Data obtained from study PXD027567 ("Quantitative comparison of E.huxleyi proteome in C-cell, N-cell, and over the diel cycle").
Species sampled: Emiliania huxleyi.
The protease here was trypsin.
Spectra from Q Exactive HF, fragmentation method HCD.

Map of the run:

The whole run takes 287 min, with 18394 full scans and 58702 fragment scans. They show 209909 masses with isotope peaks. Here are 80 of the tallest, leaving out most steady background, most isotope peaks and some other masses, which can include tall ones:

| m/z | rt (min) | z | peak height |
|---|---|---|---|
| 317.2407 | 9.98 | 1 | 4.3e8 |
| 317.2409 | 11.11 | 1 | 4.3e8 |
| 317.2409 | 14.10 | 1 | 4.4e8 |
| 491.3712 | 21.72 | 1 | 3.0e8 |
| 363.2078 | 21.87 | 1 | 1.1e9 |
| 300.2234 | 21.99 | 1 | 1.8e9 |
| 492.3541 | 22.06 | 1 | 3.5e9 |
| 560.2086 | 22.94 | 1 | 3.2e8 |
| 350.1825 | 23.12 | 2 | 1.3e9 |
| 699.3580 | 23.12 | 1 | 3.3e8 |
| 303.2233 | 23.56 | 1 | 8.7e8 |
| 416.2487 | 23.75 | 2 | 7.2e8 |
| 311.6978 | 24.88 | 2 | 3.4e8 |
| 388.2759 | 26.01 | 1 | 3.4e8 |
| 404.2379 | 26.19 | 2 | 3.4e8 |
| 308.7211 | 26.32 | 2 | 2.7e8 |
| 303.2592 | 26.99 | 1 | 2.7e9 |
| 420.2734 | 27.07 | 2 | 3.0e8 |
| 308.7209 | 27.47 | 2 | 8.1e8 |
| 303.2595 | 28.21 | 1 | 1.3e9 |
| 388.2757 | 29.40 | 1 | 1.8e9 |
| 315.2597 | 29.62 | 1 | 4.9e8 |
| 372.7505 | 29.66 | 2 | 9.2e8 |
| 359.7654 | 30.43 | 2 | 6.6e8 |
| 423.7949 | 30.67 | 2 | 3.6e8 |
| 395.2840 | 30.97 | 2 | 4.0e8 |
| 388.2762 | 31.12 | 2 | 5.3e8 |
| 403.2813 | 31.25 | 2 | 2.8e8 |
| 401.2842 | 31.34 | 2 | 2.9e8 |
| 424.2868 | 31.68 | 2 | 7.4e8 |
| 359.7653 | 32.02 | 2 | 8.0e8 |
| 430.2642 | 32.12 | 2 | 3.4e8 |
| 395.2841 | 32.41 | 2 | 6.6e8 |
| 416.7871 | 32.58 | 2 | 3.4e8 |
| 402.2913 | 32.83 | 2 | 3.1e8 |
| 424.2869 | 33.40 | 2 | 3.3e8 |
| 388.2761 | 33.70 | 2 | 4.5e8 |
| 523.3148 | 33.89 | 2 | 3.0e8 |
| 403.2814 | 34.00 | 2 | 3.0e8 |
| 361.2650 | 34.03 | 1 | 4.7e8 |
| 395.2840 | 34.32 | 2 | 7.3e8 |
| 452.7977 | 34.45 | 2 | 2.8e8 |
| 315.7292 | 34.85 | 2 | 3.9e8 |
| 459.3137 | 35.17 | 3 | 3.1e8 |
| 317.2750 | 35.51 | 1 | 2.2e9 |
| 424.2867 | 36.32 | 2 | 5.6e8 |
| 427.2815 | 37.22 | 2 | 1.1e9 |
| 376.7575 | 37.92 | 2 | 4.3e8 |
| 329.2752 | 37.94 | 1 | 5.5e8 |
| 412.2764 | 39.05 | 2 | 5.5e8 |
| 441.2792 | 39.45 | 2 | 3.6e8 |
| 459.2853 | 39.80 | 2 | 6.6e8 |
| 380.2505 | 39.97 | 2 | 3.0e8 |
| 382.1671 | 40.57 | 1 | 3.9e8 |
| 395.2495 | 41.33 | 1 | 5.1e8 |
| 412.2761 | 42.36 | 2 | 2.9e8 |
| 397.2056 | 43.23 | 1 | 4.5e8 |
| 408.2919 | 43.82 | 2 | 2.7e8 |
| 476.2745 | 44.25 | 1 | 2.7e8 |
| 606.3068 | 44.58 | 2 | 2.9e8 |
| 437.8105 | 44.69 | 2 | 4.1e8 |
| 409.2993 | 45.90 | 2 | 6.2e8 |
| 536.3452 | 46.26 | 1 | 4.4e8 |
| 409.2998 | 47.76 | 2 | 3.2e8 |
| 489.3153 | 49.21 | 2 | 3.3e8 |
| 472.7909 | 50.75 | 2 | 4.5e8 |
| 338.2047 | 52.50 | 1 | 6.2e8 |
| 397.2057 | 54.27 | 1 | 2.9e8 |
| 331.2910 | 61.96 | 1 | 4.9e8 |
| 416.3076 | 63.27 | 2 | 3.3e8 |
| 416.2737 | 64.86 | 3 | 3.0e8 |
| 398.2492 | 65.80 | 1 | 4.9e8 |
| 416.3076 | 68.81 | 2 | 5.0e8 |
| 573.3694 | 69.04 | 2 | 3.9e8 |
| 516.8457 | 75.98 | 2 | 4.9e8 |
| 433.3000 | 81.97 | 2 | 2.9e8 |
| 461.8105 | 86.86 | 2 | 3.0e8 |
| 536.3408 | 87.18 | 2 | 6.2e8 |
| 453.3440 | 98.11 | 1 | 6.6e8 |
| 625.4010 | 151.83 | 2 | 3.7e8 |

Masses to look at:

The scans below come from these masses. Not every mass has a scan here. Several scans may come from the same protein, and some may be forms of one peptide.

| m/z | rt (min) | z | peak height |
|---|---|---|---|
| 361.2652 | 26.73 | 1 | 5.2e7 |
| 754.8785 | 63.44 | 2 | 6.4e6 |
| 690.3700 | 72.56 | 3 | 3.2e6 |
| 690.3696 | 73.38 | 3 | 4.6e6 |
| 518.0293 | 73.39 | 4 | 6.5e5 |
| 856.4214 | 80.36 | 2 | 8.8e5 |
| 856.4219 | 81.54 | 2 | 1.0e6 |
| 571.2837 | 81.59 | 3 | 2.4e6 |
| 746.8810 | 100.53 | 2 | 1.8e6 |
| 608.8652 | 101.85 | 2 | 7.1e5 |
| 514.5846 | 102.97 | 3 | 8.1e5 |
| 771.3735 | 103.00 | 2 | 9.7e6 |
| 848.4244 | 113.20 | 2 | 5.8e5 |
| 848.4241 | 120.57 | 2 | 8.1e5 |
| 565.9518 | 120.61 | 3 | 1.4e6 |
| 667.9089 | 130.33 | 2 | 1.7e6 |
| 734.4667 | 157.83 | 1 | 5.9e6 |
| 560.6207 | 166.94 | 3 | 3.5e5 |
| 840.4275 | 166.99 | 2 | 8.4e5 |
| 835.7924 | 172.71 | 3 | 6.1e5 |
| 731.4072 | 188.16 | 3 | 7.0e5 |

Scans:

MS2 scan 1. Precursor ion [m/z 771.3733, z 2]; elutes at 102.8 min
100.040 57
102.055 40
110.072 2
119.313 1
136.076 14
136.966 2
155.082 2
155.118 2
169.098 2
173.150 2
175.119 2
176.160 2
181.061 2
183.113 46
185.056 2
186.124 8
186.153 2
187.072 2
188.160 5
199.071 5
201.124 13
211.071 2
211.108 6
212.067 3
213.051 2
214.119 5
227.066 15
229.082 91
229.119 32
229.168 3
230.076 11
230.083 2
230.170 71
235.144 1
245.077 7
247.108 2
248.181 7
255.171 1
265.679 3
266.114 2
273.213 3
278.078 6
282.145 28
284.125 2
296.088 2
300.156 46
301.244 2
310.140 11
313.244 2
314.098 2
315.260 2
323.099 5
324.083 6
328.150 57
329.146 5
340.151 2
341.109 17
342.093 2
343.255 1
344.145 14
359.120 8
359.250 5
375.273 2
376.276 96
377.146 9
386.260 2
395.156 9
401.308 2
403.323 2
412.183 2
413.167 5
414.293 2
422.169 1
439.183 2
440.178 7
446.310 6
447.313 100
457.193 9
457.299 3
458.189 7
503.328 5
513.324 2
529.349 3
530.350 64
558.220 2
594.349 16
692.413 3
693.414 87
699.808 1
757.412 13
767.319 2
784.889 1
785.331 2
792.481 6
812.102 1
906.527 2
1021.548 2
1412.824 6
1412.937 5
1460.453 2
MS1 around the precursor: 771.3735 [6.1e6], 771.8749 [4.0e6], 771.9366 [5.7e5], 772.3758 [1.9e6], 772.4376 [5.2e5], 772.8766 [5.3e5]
Top hit: [Acetyl]-GEVEDNVYM[Oxidation]AK[TMT6plex]
P(correct): 99%
Lower-ranked matches: none found
Source protein: 14-3-3 domain-containing protein (EHUX00137_LOCUS32441, A0A7S3T587)
Peak labels: {"100.040": "b1", "102.055": "imm E", "136.076": "imm Y", "186.124": "internal NV-CO", "201.124": "internal EV-CO", "211.071": "b2-H2O", "211.108": "internal EV-H2O", "214.119": "internal NV", "227.066": "internal ED-H2O", "229.082": "b2", "229.119": "internal EV", "230.076": "internal DN", "230.170": "intact tag", "245.077": "internal ED", "300.156": "a3", "310.140": "b3-H2O", "328.150": "b3", "329.146": "internal DNV", "341.109": "internal EDN-H2O", "344.145": "internal VED", "359.120": "internal EDN", "359.250": "y1-NH3", "376.276": "y1", "439.183": "b4-H2O", "447.313": "y2", "457.193": "b4", "458.189": "internal VEDN", "530.350": "y3-CH4SO", "594.349": "y3", "693.414": "y4-CH4SO", "757.412": "y4", "767.319": "b7-H2O", "785.331": "b7", "792.481": "y5-CH4SO", "906.527": "y6-CH4SO", "1021.548": "y7-CH4SO"}

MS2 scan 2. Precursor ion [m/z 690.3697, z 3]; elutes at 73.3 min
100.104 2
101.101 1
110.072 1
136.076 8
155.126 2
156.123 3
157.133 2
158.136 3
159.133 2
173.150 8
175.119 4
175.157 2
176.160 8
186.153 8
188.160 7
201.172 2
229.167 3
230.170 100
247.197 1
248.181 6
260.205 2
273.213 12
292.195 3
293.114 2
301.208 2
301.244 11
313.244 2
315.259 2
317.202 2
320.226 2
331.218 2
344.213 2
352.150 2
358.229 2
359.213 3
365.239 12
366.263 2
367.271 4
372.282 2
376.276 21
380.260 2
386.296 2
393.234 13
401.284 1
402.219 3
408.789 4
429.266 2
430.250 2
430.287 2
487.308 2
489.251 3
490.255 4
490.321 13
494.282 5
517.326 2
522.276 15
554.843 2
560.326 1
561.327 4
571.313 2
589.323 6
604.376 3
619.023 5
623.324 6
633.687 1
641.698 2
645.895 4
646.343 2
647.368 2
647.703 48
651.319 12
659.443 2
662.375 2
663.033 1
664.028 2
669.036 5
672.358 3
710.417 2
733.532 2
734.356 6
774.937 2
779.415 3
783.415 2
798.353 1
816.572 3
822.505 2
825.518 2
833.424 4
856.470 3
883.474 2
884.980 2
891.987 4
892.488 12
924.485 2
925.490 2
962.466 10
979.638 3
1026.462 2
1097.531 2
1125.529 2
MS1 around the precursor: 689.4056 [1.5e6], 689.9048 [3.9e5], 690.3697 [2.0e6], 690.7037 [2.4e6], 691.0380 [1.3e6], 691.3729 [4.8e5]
Top hit: [TMT6plex]-YEEM[Oxidation]VEYM[Oxidation]K[TMT6plex]K[TMT6plex]
P(correct): 99%
Lower-ranked matches: none found
Source protein: 14-3-3 domain-containing protein (EHUX00137_LOCUS32441, A0A7S3T587)
Peak labels: {"136.076": "imm Y", "230.170": "intact tag", "365.239": "a1", "367.271": "y2++", "376.276": "y1", "393.234": "b1", "494.282": "a2", "522.276": "b2", "623.324": "a3", "651.319": "b3", "669.036": "prec-CH4SO+++", "733.532": "y2", "734.356": "b4-CH4SO", "798.353": "b4", "816.572": "y3-CH4SO", "833.424": "b5-CH4SO", "962.466": "b6-CH4SO", "979.638": "y4-CH4SO", "1026.462": "b6", "1125.529": "b7-CH4SO"}

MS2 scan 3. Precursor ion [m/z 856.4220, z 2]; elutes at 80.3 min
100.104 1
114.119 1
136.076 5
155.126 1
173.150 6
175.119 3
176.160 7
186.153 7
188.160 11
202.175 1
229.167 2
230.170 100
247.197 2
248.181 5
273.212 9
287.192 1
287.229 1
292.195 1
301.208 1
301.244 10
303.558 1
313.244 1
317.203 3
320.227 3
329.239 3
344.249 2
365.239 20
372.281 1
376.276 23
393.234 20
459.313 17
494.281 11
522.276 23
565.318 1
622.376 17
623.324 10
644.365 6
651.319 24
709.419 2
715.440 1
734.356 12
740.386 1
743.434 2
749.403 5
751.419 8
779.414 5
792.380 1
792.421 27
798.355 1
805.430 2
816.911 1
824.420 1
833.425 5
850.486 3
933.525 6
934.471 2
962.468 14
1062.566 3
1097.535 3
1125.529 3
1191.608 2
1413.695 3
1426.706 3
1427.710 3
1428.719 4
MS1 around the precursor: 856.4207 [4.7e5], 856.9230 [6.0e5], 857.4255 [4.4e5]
Compared with scan 2, the neutral mass is about 357.26 Da lighter. Shared peaks include scan 2's b1, b2, b3, b4 and y1.
Top hit: [TMT6plex]-YEEM[Oxidation]VEYM[Oxidation]K[TMT6plex]
P(correct): 95%
Lower-ranked matches: none found
Source protein: 14-3-3 domain-containing protein (EHUX00137_LOCUS32441, A0A7S3T587)
Peak labels: {"136.076": "imm Y", "230.170": "intact tag", "365.239": "a1", "376.276": "y1", "393.234": "b1", "459.313": "y2-CH4SO", "494.281": "a2", "522.276": "b2", "622.376": "y3-CH4SO", "623.324": "a3", "651.319": "b3", "734.356": "b4-CH4SO", "751.419": "y4-CH4SO", "798.355": "b4", "824.420": "prec-CH4SO++", "833.425": "b5-CH4SO", "850.486": "y5-CH4SO", "962.468": "b6-CH4SO", "1125.529": "b7-CH4SO"}

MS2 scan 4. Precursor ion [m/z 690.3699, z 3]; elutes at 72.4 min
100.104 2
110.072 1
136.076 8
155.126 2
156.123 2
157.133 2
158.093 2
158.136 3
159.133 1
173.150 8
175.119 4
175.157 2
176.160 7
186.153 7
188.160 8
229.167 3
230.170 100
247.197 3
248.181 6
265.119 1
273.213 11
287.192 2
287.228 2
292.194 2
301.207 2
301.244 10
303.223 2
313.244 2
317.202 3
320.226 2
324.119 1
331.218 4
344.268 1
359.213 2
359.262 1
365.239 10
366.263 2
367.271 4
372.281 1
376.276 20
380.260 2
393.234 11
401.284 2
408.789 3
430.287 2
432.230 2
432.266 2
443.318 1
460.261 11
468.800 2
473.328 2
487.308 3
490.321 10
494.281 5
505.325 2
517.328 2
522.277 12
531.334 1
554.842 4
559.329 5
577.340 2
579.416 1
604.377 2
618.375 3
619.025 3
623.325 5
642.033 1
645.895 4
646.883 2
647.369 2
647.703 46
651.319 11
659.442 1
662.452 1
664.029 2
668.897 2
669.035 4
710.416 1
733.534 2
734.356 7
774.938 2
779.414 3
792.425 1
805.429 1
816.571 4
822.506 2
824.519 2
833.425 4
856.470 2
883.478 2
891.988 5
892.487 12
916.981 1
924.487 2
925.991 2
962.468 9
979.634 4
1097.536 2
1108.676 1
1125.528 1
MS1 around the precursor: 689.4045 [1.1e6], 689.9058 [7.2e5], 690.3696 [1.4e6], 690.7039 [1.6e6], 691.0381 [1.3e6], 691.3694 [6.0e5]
The same precursor as scan 2. Recurring here: scan 2's b1, b2, b3, y1, y2 and y2++.
Top hit: [TMT6plex]-YEEM[Oxidation]VEYM[Oxidation]K[TMT6plex]K[TMT6plex]
P(correct): 95%
Lower-ranked matches: none found
Source protein: 14-3-3 domain-containing protein (EHUX00137_LOCUS32441, A0A7S3T587)
Peak labels: {"136.076": "imm Y", "230.170": "intact tag", "365.239": "a1", "367.271": "y2++", "376.276": "y1", "393.234": "b1", "494.281": "a2", "522.277": "b2", "623.325": "a3", "651.319": "b3", "669.035": "prec-CH4SO+++", "733.534": "y2", "734.356": "b4-CH4SO", "816.571": "y3-CH4SO", "833.425": "b5-CH4SO", "962.468": "b6-CH4SO", "979.634": "y4-CH4SO", "1108.676": "y5-CH4SO", "1125.528": "b7-CH4SO"}

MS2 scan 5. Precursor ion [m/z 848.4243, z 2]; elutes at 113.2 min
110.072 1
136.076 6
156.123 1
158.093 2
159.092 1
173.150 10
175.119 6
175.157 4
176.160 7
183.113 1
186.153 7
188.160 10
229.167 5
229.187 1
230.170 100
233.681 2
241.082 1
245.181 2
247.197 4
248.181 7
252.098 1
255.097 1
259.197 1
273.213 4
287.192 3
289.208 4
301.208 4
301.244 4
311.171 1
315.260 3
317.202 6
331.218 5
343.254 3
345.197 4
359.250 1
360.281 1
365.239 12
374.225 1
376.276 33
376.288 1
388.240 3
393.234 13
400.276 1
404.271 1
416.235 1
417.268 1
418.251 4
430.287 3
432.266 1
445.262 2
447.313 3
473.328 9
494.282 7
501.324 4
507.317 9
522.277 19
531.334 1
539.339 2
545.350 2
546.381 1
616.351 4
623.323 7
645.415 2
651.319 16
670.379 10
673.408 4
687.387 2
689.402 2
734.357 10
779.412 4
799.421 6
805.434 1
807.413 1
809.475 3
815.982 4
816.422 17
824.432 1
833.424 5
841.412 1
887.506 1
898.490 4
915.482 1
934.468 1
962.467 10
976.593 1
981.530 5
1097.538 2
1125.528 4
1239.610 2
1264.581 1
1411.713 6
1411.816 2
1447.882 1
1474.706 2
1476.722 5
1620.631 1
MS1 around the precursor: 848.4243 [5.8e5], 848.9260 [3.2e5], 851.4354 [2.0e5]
Relative to scan 3, this peptide measures about 16.00 Da lighter. Shared peaks include that scan's b1, b2, b3 and y1.
Top hit: [TMT6plex]-YEEM[Oxidation]VEYMK[TMT6plex]
P(correct): 99%
Lower-ranked matches: none found
Source protein: 14-3-3 domain-containing protein (EHUX00137_LOCUS32441, A0A7S3T587)
Peak labels: {"136.076": "imm Y", "230.170": "intact tag", "359.250": "y1-NH3", "365.239": "a1", "376.276": "y1", "393.234": "b1", "494.282": "a2", "507.317": "y2", "522.277": "b2", "623.323": "a3", "651.319": "b3", "670.379": "y3", "734.357": "b4-CH4SO", "799.421": "y4", "816.422": "prec-CH4SO++", "833.424": "b5-CH4SO", "898.490": "y5", "962.467": "b6-CH4SO", "981.530": "y6-CH4SO", "1125.528": "b7-CH4SO", "1239.610": "y8-CH4SO"}

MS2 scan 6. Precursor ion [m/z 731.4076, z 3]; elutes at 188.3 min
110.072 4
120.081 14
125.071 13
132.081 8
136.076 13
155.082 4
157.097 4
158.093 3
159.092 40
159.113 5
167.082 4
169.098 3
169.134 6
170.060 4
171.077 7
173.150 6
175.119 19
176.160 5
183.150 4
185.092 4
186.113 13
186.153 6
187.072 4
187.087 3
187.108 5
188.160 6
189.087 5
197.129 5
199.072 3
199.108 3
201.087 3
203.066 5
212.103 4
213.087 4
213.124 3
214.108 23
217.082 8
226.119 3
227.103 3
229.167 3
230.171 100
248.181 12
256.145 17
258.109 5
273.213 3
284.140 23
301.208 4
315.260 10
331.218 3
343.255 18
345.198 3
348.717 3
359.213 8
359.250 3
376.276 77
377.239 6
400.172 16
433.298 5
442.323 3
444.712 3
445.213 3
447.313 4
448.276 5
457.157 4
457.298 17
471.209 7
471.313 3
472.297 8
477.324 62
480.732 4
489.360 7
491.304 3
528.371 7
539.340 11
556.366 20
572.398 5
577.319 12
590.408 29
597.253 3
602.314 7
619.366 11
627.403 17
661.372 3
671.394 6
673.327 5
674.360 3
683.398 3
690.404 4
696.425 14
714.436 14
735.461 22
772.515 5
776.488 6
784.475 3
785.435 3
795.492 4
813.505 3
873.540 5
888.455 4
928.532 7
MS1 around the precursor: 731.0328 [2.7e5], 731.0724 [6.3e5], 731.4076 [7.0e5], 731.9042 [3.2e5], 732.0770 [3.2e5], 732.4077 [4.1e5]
Top hit: [TMT6plex]-INVASVDTSDSPWLTK[TMT6plex] via the M+1 peak
P(correct): 99%
Lower-ranked matches: none found
Source protein: Thioredoxin domain-containing protein (EHUX00137_LOCUS46636, A0A6T0GVB2)
Peak labels: {"159.092": "imm W", "230.171": "intact tag", "315.260": "a1", "343.255": "b1", "359.250": "y1-NH3", "376.276": "y1", "457.298": "b2", "477.324": "y2", "528.371": "a3", "539.340": "b3-NH3", "556.366": "b3", "572.398": "y3-H2O", "590.408": "y3", "627.403": "b4", "696.425": "b5-H2O", "714.436": "b5", "776.488": "y4", "795.492": "b6-H2O", "813.505": "b6", "873.540": "y5", "928.532": "b7"}

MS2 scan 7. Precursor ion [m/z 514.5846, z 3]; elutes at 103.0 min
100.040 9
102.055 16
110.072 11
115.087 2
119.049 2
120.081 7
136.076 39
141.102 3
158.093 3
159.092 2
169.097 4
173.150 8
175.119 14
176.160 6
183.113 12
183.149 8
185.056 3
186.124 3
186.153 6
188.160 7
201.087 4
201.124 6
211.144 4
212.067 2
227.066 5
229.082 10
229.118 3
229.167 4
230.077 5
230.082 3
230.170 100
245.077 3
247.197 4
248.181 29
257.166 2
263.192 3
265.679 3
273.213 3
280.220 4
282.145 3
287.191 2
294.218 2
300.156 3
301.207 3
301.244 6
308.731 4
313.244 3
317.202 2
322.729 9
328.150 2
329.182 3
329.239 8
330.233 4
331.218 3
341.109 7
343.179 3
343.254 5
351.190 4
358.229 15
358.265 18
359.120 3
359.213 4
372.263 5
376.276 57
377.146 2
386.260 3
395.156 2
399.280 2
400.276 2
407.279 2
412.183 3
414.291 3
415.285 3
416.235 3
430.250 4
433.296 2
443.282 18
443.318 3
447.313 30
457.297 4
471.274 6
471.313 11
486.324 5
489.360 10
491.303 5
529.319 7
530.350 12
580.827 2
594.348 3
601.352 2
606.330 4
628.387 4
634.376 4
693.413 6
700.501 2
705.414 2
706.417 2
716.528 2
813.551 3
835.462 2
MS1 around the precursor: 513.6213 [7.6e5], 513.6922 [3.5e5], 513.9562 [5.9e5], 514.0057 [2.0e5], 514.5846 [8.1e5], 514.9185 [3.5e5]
The same neutral mass as scan 1, at another charge and at about the same time. Shared peaks include that scan's b1, b2, b3, y1, y2 and y3.
Top hit: [Acetyl]-GEVEDNVYM[Oxidation]AK[TMT6plex]
P(correct): 95%
Lower-ranked matches: none found
Source protein: 14-3-3 domain-containing protein (EHUX00137_LOCUS32441, A0A7S3T587)
Peak labels: {"100.040": "b1", "102.055": "imm E", "136.076": "imm Y", "201.087": "a2", "229.082": "b2", "230.170": "intact tag", "300.156": "a3", "328.150": "b3", "341.109": "internal EDN-H2O", "358.265": "y1-H2O", "359.120": "internal EDN", "376.276": "y1", "447.313": "y2", "530.350": "y3-CH4SO", "594.348": "y3", "693.413": "y4-CH4SO"}

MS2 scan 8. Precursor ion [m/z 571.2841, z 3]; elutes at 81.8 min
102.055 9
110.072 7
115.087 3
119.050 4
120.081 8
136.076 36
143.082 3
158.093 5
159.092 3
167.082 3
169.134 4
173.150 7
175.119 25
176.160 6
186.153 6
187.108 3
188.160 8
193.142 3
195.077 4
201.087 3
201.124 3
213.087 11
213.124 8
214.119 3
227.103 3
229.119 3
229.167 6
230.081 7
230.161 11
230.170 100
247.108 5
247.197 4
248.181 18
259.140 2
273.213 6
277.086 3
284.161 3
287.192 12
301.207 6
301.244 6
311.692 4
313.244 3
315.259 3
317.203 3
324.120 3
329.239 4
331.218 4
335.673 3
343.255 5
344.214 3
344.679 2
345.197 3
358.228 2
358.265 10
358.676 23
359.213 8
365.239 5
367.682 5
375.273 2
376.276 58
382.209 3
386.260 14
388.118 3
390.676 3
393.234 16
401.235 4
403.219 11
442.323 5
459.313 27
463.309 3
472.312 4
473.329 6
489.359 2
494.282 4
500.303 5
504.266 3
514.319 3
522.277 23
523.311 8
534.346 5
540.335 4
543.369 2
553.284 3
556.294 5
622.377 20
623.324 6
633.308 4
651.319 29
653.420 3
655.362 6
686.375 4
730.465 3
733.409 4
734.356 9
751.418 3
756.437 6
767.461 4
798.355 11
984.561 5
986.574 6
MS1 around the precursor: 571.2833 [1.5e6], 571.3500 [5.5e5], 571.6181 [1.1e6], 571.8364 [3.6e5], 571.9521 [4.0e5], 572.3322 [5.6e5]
Same neutral mass as scan 3, in a different charge state. The peaks in common include scan 3's b1, b2, b3, b4 and y1.
Top hit: [TMT6plex]-YEEM[Oxidation]VEYM[Oxidation]K[TMT6plex]
P(correct): 99%
Lower-ranked matches: none found
Source protein: 14-3-3 domain-containing protein (EHUX00137_LOCUS32441, A0A7S3T587)
Peak labels: {"102.055": "imm E", "136.076": "imm Y", "230.170": "intact tag", "358.265": "y1-H2O", "365.239": "a1", "376.276": "y1", "393.234": "b1", "459.313": "y2-CH4SO", "494.282": "a2", "504.266": "b2-H2O", "522.277": "b2", "523.311": "y2", "622.377": "y3-CH4SO", "623.324": "a3", "633.308": "b3-H2O", "651.319": "b3", "686.375": "y3", "734.356": "b4-CH4SO", "751.418": "y4-CH4SO", "798.355": "b4"}

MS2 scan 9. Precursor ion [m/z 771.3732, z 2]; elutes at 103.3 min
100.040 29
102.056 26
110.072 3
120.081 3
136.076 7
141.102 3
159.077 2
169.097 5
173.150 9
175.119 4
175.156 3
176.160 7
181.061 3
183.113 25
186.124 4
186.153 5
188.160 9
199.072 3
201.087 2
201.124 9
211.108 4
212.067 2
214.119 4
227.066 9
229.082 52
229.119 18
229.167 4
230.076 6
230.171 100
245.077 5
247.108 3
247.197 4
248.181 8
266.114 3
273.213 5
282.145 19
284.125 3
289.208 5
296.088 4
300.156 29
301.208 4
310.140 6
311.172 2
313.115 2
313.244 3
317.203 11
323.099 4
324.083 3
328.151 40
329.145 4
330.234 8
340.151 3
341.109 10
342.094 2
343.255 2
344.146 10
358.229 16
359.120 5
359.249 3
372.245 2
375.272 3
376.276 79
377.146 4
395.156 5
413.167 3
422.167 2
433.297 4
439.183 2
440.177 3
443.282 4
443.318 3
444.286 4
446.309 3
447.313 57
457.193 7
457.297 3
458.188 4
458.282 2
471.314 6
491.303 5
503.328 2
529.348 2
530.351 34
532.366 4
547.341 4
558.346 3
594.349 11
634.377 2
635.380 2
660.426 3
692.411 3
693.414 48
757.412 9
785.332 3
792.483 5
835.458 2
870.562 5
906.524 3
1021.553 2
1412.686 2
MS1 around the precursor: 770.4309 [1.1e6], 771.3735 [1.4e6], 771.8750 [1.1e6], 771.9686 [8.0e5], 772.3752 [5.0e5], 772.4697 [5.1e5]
The same neutral mass as scan 7, at another charge and at about the same time. The peaks in common include scan 7's b1, b2, b3, y1, y2 and y3.
Top hit: [Acetyl]-GEVEDNVYM[Oxidation]AK[TMT6plex]
P(correct): 99%
Lower-ranked matches: none found
Source protein: 14-3-3 domain-containing protein (EHUX00137_LOCUS32441, A0A7S3T587)
Peak labels: {"100.040": "b1", "102.056": "imm E", "136.076": "imm Y", "201.087": "a2", "229.082": "b2", "230.171": "intact tag", "300.156": "a3", "310.140": "b3-H2O", "328.151": "b3", "329.145": "internal DNV", "341.109": "internal EDN-H2O", "344.146": "internal VED", "359.120": "internal EDN", "359.249": "y1-NH3", "376.276": "y1", "439.183": "b4-H2O", "447.313": "y2", "457.193": "b4", "458.188": "internal VEDN", "530.351": "y3-CH4SO", "594.349": "y3", "693.414": "y4-CH4SO", "757.412": "y4", "785.332": "b7", "792.483": "y5-CH4SO", "906.524": "y6-CH4SO", "1021.553": "y7-CH4SO"}

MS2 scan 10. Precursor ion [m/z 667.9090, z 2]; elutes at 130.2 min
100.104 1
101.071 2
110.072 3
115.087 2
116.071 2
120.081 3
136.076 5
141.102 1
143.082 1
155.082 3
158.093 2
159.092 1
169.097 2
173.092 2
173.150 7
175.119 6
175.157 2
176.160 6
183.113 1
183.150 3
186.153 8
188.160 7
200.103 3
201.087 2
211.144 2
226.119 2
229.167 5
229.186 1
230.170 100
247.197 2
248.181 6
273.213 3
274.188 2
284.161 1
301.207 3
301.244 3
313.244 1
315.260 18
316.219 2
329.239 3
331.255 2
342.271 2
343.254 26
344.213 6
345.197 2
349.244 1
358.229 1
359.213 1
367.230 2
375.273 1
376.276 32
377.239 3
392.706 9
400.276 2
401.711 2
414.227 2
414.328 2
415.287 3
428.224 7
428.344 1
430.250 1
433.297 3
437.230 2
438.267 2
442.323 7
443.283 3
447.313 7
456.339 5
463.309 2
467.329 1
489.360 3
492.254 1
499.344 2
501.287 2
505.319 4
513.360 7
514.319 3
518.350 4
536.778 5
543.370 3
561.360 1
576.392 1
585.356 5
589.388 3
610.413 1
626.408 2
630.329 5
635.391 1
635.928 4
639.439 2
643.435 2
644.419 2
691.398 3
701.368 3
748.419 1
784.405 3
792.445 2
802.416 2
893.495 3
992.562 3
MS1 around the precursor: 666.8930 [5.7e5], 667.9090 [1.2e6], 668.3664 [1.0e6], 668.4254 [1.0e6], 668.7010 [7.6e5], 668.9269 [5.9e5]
Top hit: [TMT6plex]-IVTTWEK[TMT6plex]
P(correct): 99%
Lower-ranked matches: none found
Source protein: Thioredoxin domain-containing protein (EHUX00137_LOCUS46636, A0A6T0GVB2)
Peak labels: {"159.092": "imm W", "230.170": "intact tag", "315.260": "a1", "343.254": "b1", "376.276": "y1", "414.328": "a2", "442.323": "b2", "505.319": "y2", "543.370": "b3", "626.408": "b4-H2O", "644.419": "b4", "691.398": "y3", "792.445": "y4", "893.495": "y5", "992.562": "y6"}

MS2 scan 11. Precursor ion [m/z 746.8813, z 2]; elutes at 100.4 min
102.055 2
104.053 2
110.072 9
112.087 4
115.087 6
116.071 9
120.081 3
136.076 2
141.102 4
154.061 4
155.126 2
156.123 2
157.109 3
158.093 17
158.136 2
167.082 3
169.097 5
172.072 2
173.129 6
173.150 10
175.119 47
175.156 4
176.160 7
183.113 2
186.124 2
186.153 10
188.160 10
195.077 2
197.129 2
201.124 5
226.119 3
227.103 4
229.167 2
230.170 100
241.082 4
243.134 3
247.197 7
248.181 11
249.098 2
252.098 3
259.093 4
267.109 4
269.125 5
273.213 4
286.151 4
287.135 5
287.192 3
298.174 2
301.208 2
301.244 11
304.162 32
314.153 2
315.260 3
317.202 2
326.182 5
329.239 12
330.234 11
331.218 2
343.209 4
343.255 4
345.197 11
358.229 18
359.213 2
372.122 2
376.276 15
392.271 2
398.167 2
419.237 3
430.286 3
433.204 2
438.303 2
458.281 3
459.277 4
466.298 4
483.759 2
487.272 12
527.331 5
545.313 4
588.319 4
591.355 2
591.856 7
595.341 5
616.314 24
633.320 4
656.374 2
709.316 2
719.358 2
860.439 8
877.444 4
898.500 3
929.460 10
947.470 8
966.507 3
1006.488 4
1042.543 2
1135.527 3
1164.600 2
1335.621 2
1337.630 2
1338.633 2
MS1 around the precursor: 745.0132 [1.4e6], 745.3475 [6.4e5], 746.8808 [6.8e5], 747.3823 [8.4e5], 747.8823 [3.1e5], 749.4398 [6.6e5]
Top hit: [TMT6plex]-QEEMLSLEER
P(correct): 99%
Lower-ranked matches: none found
Source protein: 14-3-3 domain-containing protein (EHUX00137_LOCUS32441, A0A7S3T587)
Peak labels: {"102.055": "imm E", "104.053": "imm M", "112.087": "imm R-NH3", "157.109": "y1-H2O", "158.093": "y1-NH3", "175.119": "y1", "230.170": "intact tag", "286.151": "y2-H2O", "287.135": "y2-NH3", "304.162": "y2", "330.234": "a1", "358.229": "b1", "433.204": "y3", "459.277": "a2", "487.272": "b2", "588.319": "a3", "616.314": "b3", "633.320": "y5", "860.439": "b5", "877.444": "y7", "929.460": "b6-H2O", "947.470": "b6", "1006.488": "y8", "1042.543": "b7-H2O", "1135.527": "y9"}

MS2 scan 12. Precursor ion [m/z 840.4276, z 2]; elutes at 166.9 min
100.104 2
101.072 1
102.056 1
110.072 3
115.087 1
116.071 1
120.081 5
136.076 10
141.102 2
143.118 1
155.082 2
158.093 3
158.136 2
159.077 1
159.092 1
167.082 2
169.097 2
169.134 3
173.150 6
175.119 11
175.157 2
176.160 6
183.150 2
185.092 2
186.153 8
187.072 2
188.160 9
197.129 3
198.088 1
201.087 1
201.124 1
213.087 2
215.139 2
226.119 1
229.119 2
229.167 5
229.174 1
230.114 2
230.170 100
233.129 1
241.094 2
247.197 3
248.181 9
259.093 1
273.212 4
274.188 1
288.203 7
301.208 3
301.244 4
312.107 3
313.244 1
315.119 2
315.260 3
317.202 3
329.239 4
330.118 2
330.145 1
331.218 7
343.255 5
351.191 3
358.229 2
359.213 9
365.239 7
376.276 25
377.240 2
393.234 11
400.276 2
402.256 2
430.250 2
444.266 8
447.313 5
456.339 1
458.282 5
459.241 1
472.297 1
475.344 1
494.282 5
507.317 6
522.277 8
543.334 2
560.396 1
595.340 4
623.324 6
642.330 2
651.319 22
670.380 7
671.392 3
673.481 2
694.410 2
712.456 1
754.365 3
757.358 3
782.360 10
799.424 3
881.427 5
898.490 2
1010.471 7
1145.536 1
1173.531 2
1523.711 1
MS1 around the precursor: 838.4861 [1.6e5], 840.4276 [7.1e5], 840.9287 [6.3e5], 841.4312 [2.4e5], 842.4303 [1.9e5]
Against scan 5, this peptide measures about 15.99 Da lighter. The peaks in common include that scan's b1, b2, b3, y1, y2, y3, y4 and y5.
Top hit: [TMT6plex]-YEEMVEYMK[TMT6plex]
P(correct): 99%
Lower-ranked matches: none found
Source protein: 14-3-3 domain-containing protein (EHUX00137_LOCUS32441, A0A7S3T587)
Peak labels: {"102.056": "imm E", "136.076": "imm Y", "230.170": "intact tag", "365.239": "a1", "376.276": "y1", "393.234": "b1", "494.282": "a2", "507.317": "y2", "522.277": "b2", "623.324": "a3", "651.319": "b3", "670.380": "y3", "754.365": "a4", "782.360": "b4", "799.424": "y4", "881.427": "b5", "898.490": "y5", "1010.471": "b6", "1145.536": "a7", "1173.531": "b7"}

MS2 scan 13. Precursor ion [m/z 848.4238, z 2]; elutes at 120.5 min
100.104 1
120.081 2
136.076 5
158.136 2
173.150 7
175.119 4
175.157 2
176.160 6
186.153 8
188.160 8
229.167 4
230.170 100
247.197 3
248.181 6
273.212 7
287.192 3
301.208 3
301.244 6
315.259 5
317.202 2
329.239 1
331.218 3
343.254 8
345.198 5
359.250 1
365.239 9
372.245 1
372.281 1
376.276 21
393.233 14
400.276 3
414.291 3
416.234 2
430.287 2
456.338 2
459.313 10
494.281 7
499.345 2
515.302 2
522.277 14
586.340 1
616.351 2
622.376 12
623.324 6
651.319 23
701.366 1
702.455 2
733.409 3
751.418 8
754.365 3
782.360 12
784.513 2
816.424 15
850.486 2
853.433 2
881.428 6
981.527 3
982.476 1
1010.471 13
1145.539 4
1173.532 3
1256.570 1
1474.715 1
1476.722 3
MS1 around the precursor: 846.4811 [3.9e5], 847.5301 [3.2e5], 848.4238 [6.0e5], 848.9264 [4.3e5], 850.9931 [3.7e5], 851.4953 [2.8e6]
Same precursor as scan 5, but 7 min later. A modification may sit on another residue here, which would move the fragments between the two sites. Recurring here: that scan's b1, b2, b3 and y1.
Top hit: [TMT6plex]-YEEMVEYM[Oxidation]K[TMT6plex]
P(correct): 99%
Lower-ranked matches: none found
Source protein: 14-3-3 domain-containing protein (EHUX00137_LOCUS32441, A0A7S3T587)
Peak labels: {"136.076": "imm Y", "230.170": "intact tag", "359.250": "y1-NH3", "365.239": "a1", "376.276": "y1", "393.233": "b1", "459.313": "y2-CH4SO", "494.281": "a2", "522.277": "b2", "622.376": "y3-CH4SO", "623.324": "a3", "651.319": "b3", "751.418": "y4-CH4SO", "754.365": "a4", "782.360": "b4", "816.424": "prec-CH4SO++", "850.486": "y5-CH4SO", "853.433": "a5", "881.428": "b5", "981.527": "y6-CH4SO", "982.476": "a6", "1010.471": "b6", "1145.539": "a7", "1173.532": "b7", "1256.570": "b8-CH4SO"}

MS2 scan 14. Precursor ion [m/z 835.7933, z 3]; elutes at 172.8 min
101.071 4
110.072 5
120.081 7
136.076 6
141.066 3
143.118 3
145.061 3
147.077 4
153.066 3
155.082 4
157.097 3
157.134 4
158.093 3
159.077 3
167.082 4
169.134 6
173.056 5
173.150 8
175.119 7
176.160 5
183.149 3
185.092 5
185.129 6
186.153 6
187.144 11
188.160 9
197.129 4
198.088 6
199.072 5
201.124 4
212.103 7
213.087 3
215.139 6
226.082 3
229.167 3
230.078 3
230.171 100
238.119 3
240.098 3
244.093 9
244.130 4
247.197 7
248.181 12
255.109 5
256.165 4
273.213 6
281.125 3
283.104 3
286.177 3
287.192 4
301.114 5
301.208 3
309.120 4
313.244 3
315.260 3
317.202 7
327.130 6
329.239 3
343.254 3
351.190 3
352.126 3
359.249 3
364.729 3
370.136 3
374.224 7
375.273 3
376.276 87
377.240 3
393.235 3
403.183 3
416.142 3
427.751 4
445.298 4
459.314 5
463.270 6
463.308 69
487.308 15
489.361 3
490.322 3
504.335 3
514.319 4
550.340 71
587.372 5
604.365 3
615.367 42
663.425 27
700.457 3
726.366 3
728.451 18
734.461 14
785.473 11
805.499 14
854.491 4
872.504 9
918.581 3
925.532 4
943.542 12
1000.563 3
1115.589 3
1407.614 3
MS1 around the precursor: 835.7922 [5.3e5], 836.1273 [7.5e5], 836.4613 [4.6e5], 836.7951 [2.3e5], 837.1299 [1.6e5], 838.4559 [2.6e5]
Top hit: [TMT6plex]-SGLQLGSAGDGADGATIAAISSK[TMT6plex]
P(correct): 99%
Lower-ranked matches: none found
Source protein: Roadblock/LAMTOR2 domain-containing protein (EHUX00137_LOCUS19249, A0A7S3WDX7)
Peak labels: {"101.071": "imm Q", "141.066": "internal SA-H2O", "145.061": "internal GS", "157.134": "internal IA-CO", "159.077": "internal SA", "173.056": "internal GD", "185.129": "internal IA", "187.144": "internal TI-CO", "197.129": "internal TI-H2O", "201.124": "internal IS", "215.139": "internal TI", "230.078": "internal GDG", "230.171": "intact tag", "244.093": "internal AGD", "256.165": "internal IAA", "286.177": "internal ATI", "301.114": "internal AGDG", "317.202": "b1", "359.249": "y1-NH3", "374.224": "b2", "376.276": "y1", "445.298": "y2-H2O", "459.314": "a3", "463.308": "y2", "487.308": "b3", "550.340": "y3", "587.372": "a4", "615.367": "b4", "663.425": "y4", "700.457": "a5", "728.451": "b5", "734.461": "y5", "785.473": "b6", "805.499": "y6", "854.491": "b7-H2O", "872.504": "b7", "918.581": "y7", "925.532": "b8-H2O", "943.542": "b8", "1000.563": "b9", "1115.589": "b10"}

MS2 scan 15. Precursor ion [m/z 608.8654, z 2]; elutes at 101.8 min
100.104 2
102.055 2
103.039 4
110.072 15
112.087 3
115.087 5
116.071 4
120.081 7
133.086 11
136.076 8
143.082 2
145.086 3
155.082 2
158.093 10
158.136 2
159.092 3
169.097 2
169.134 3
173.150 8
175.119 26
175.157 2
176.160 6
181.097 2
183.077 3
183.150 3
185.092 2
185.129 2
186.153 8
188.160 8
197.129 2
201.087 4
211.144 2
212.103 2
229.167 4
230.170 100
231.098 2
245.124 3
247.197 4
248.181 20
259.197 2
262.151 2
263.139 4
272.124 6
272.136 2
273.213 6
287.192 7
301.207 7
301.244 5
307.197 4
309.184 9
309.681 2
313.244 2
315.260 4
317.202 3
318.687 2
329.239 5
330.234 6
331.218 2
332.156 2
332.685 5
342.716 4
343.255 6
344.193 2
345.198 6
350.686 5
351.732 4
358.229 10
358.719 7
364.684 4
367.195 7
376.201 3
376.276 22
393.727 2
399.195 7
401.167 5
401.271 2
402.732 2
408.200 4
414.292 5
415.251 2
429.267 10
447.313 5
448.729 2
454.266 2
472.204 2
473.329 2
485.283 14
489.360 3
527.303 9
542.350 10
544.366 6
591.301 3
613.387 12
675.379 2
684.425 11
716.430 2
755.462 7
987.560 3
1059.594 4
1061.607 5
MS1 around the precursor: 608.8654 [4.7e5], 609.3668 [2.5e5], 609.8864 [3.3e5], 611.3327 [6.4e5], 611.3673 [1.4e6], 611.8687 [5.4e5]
Top hit: [TMT6plex]-GAALAAALSSR
P(correct): 95%
Lower-ranked matches: none found
Source protein: Uncharacterized protein (EMIHUDRAFT_461898, R1BD64)
Peak labels: {"112.087": "imm R-NH3", "158.093": "y1-NH3", "175.119": "y1", "230.170": "intact tag", "245.124": "y2-NH3", "259.197": "a1", "262.151": "y2", "287.192": "b1", "330.234": "a2", "332.156": "y3-NH3", "358.229": "b2", "401.271": "a3", "429.267": "b3", "542.350": "b4", "613.387": "b5", "675.379": "y7", "684.425": "b6", "755.462": "b7"}

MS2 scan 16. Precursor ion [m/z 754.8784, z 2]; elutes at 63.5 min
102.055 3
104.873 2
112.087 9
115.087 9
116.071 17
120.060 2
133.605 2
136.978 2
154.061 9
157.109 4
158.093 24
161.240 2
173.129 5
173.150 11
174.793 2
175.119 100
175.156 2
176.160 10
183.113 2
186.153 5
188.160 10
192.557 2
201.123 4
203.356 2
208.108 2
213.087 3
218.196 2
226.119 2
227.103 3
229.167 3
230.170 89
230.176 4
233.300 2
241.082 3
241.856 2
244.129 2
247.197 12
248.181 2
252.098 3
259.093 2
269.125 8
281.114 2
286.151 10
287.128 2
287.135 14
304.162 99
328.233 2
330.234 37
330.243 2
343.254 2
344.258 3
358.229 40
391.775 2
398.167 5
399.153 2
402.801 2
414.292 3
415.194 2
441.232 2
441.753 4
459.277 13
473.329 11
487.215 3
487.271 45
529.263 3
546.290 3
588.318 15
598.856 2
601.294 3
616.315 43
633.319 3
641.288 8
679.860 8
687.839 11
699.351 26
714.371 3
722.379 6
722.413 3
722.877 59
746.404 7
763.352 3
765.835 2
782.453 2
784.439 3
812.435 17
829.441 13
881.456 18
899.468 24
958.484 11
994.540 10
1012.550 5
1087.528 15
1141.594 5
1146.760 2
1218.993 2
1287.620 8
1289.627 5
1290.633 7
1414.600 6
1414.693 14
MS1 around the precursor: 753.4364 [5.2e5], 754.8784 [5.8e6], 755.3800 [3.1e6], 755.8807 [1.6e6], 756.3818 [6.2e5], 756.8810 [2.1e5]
Compared with scan 11, the neutral mass is about 15.99 Da heavier. Shared peaks include scan 11's b1, b2, b3, y1, y2 and y5.
Top hit: [TMT6plex]-QEEM[Oxidation]LSLEER
P(correct): 99%
Lower-ranked matches: none found
Source protein: 14-3-3 domain-containing protein (EHUX00137_LOCUS32441, A0A7S3T587)
Peak labels: {"102.055": "imm E", "112.087": "imm R-NH3", "157.109": "y1-H2O", "158.093": "y1-NH3", "173.129": "internal LS-CO", "175.119": "y1", "183.113": "internal LS-H2O", "201.123": "internal LS", "230.170": "intact tag", "241.082": "internal EE-H2O", "259.093": "internal EE", "286.151": "y2-H2O", "287.135": "y2-NH3", "304.162": "y2", "330.234": "a1", "358.229": "b1", "415.194": "y3-H2O", "459.277": "a2", "487.271": "b2", "529.263": "y4-NH3", "546.290": "y4", "588.318": "a3", "616.315": "b3", "633.319": "y5", "699.351": "b4-CH4SO", "722.877": "prec-CH4SO++", "746.404": "y6", "763.352": "b4", "812.435": "b5-CH4SO", "829.441": "y7-CH4SO", "899.468": "b6-CH4SO", "958.484": "y8-CH4SO", "1012.550": "b7-CH4SO", "1087.528": "y9-CH4SO", "1141.594": "b8-CH4SO"}

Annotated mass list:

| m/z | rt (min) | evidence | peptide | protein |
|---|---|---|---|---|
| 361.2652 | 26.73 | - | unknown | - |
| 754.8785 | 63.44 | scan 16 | [TMT6plex]-QEEM[Oxidation]LSLEER | 14-3-3 domain-containing protein (A0A7S3T587) |
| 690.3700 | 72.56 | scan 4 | [TMT6plex]-YEEM[Oxidation]VEYM[Oxidation]K[TMT6plex]K[TMT6plex] | 14-3-3 domain-containing protein (A0A7S3T587) |
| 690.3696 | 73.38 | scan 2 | [TMT6plex]-YEEM[Oxidation]VEYM[Oxidation]K[TMT6plex]K[TMT6plex] | 14-3-3 domain-containing protein (A0A7S3T587) |
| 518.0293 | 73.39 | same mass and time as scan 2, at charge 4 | [TMT6plex]-YEEM[Oxidation]VEYM[Oxidation]K[TMT6plex]K[TMT6plex] | 14-3-3 domain-containing protein (A0A7S3T587) |
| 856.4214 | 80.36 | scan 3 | [TMT6plex]-YEEM[Oxidation]VEYM[Oxidation]K[TMT6plex] | 14-3-3 domain-containing protein (A0A7S3T587) |
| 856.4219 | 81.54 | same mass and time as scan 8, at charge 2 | [TMT6plex]-YEEM[Oxidation]VEYM[Oxidation]K[TMT6plex] | 14-3-3 domain-containing protein (A0A7S3T587) |
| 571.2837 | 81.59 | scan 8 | [TMT6plex]-YEEM[Oxidation]VEYM[Oxidation]K[TMT6plex] | 14-3-3 domain-containing protein (A0A7S3T587) |
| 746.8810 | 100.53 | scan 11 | [TMT6plex]-QEEMLSLEER | 14-3-3 domain-containing protein (A0A7S3T587) |
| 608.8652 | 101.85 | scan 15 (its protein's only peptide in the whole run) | [TMT6plex]-GAALAAALSSR | Uncharacterized protein (R1BD64) (rests on one peptide) |
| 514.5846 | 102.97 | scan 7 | [Acetyl]-GEVEDNVYM[Oxidation]AK[TMT6plex] | 14-3-3 domain-containing protein (A0A7S3T587) |
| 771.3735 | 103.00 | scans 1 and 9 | [Acetyl]-GEVEDNVYM[Oxidation]AK[TMT6plex] | 14-3-3 domain-containing protein (A0A7S3T587) |
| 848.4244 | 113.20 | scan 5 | [TMT6plex]-YEEM[Oxidation]VEYMK[TMT6plex] | 14-3-3 domain-containing protein (A0A7S3T587) |
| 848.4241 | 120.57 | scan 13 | [TMT6plex]-YEEMVEYM[Oxidation]K[TMT6plex] | 14-3-3 domain-containing protein (A0A7S3T587) |
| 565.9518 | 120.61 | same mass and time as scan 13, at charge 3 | [TMT6plex]-YEEMVEYM[Oxidation]K[TMT6plex] | 14-3-3 domain-containing protein (A0A7S3T587) |
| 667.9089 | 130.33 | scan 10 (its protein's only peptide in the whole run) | [TMT6plex]-IVTTWEK[TMT6plex] | Thioredoxin domain-containing protein (A0A6T0GVB2) (rests on one peptide) |
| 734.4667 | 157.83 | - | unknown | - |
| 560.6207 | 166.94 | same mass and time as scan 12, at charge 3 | [TMT6plex]-YEEMVEYMK[TMT6plex] | 14-3-3 domain-containing protein (A0A7S3T587) |
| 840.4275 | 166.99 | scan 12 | [TMT6plex]-YEEMVEYMK[TMT6plex] | 14-3-3 domain-containing protein (A0A7S3T587) |
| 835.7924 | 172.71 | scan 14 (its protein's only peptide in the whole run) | [TMT6plex]-SGLQLGSAGDGADGATIAAISSK[TMT6plex] | Roadblock/LAMTOR2 domain-containing protein (A0A7S3WDX7) (rests on one peptide) |
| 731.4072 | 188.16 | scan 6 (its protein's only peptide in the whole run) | [TMT6plex]-INVASVDTSDSPWLTK[TMT6plex] via the M+1 peak | Thioredoxin domain-containing protein (A0A6T0GVB2) (rests on one peptide) |

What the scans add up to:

- Scans 1, 2, 3, 4, 5, 7, 8, 9, 11, 12, 13 and 16: 4 peptides of 14-3-3 domain-containing protein (EHUX00137_LOCUS32441, A0A7S3T587). These scans cover residues 38-48, 56-65 and 71-80 of its 276 residues.
- Scans 6 and 10: 2 peptides of Thioredoxin domain-containing protein (EHUX00137_LOCUS46636, A0A6T0GVB2). These scans cover residues 79-85 and 102-117 of its 220 residues.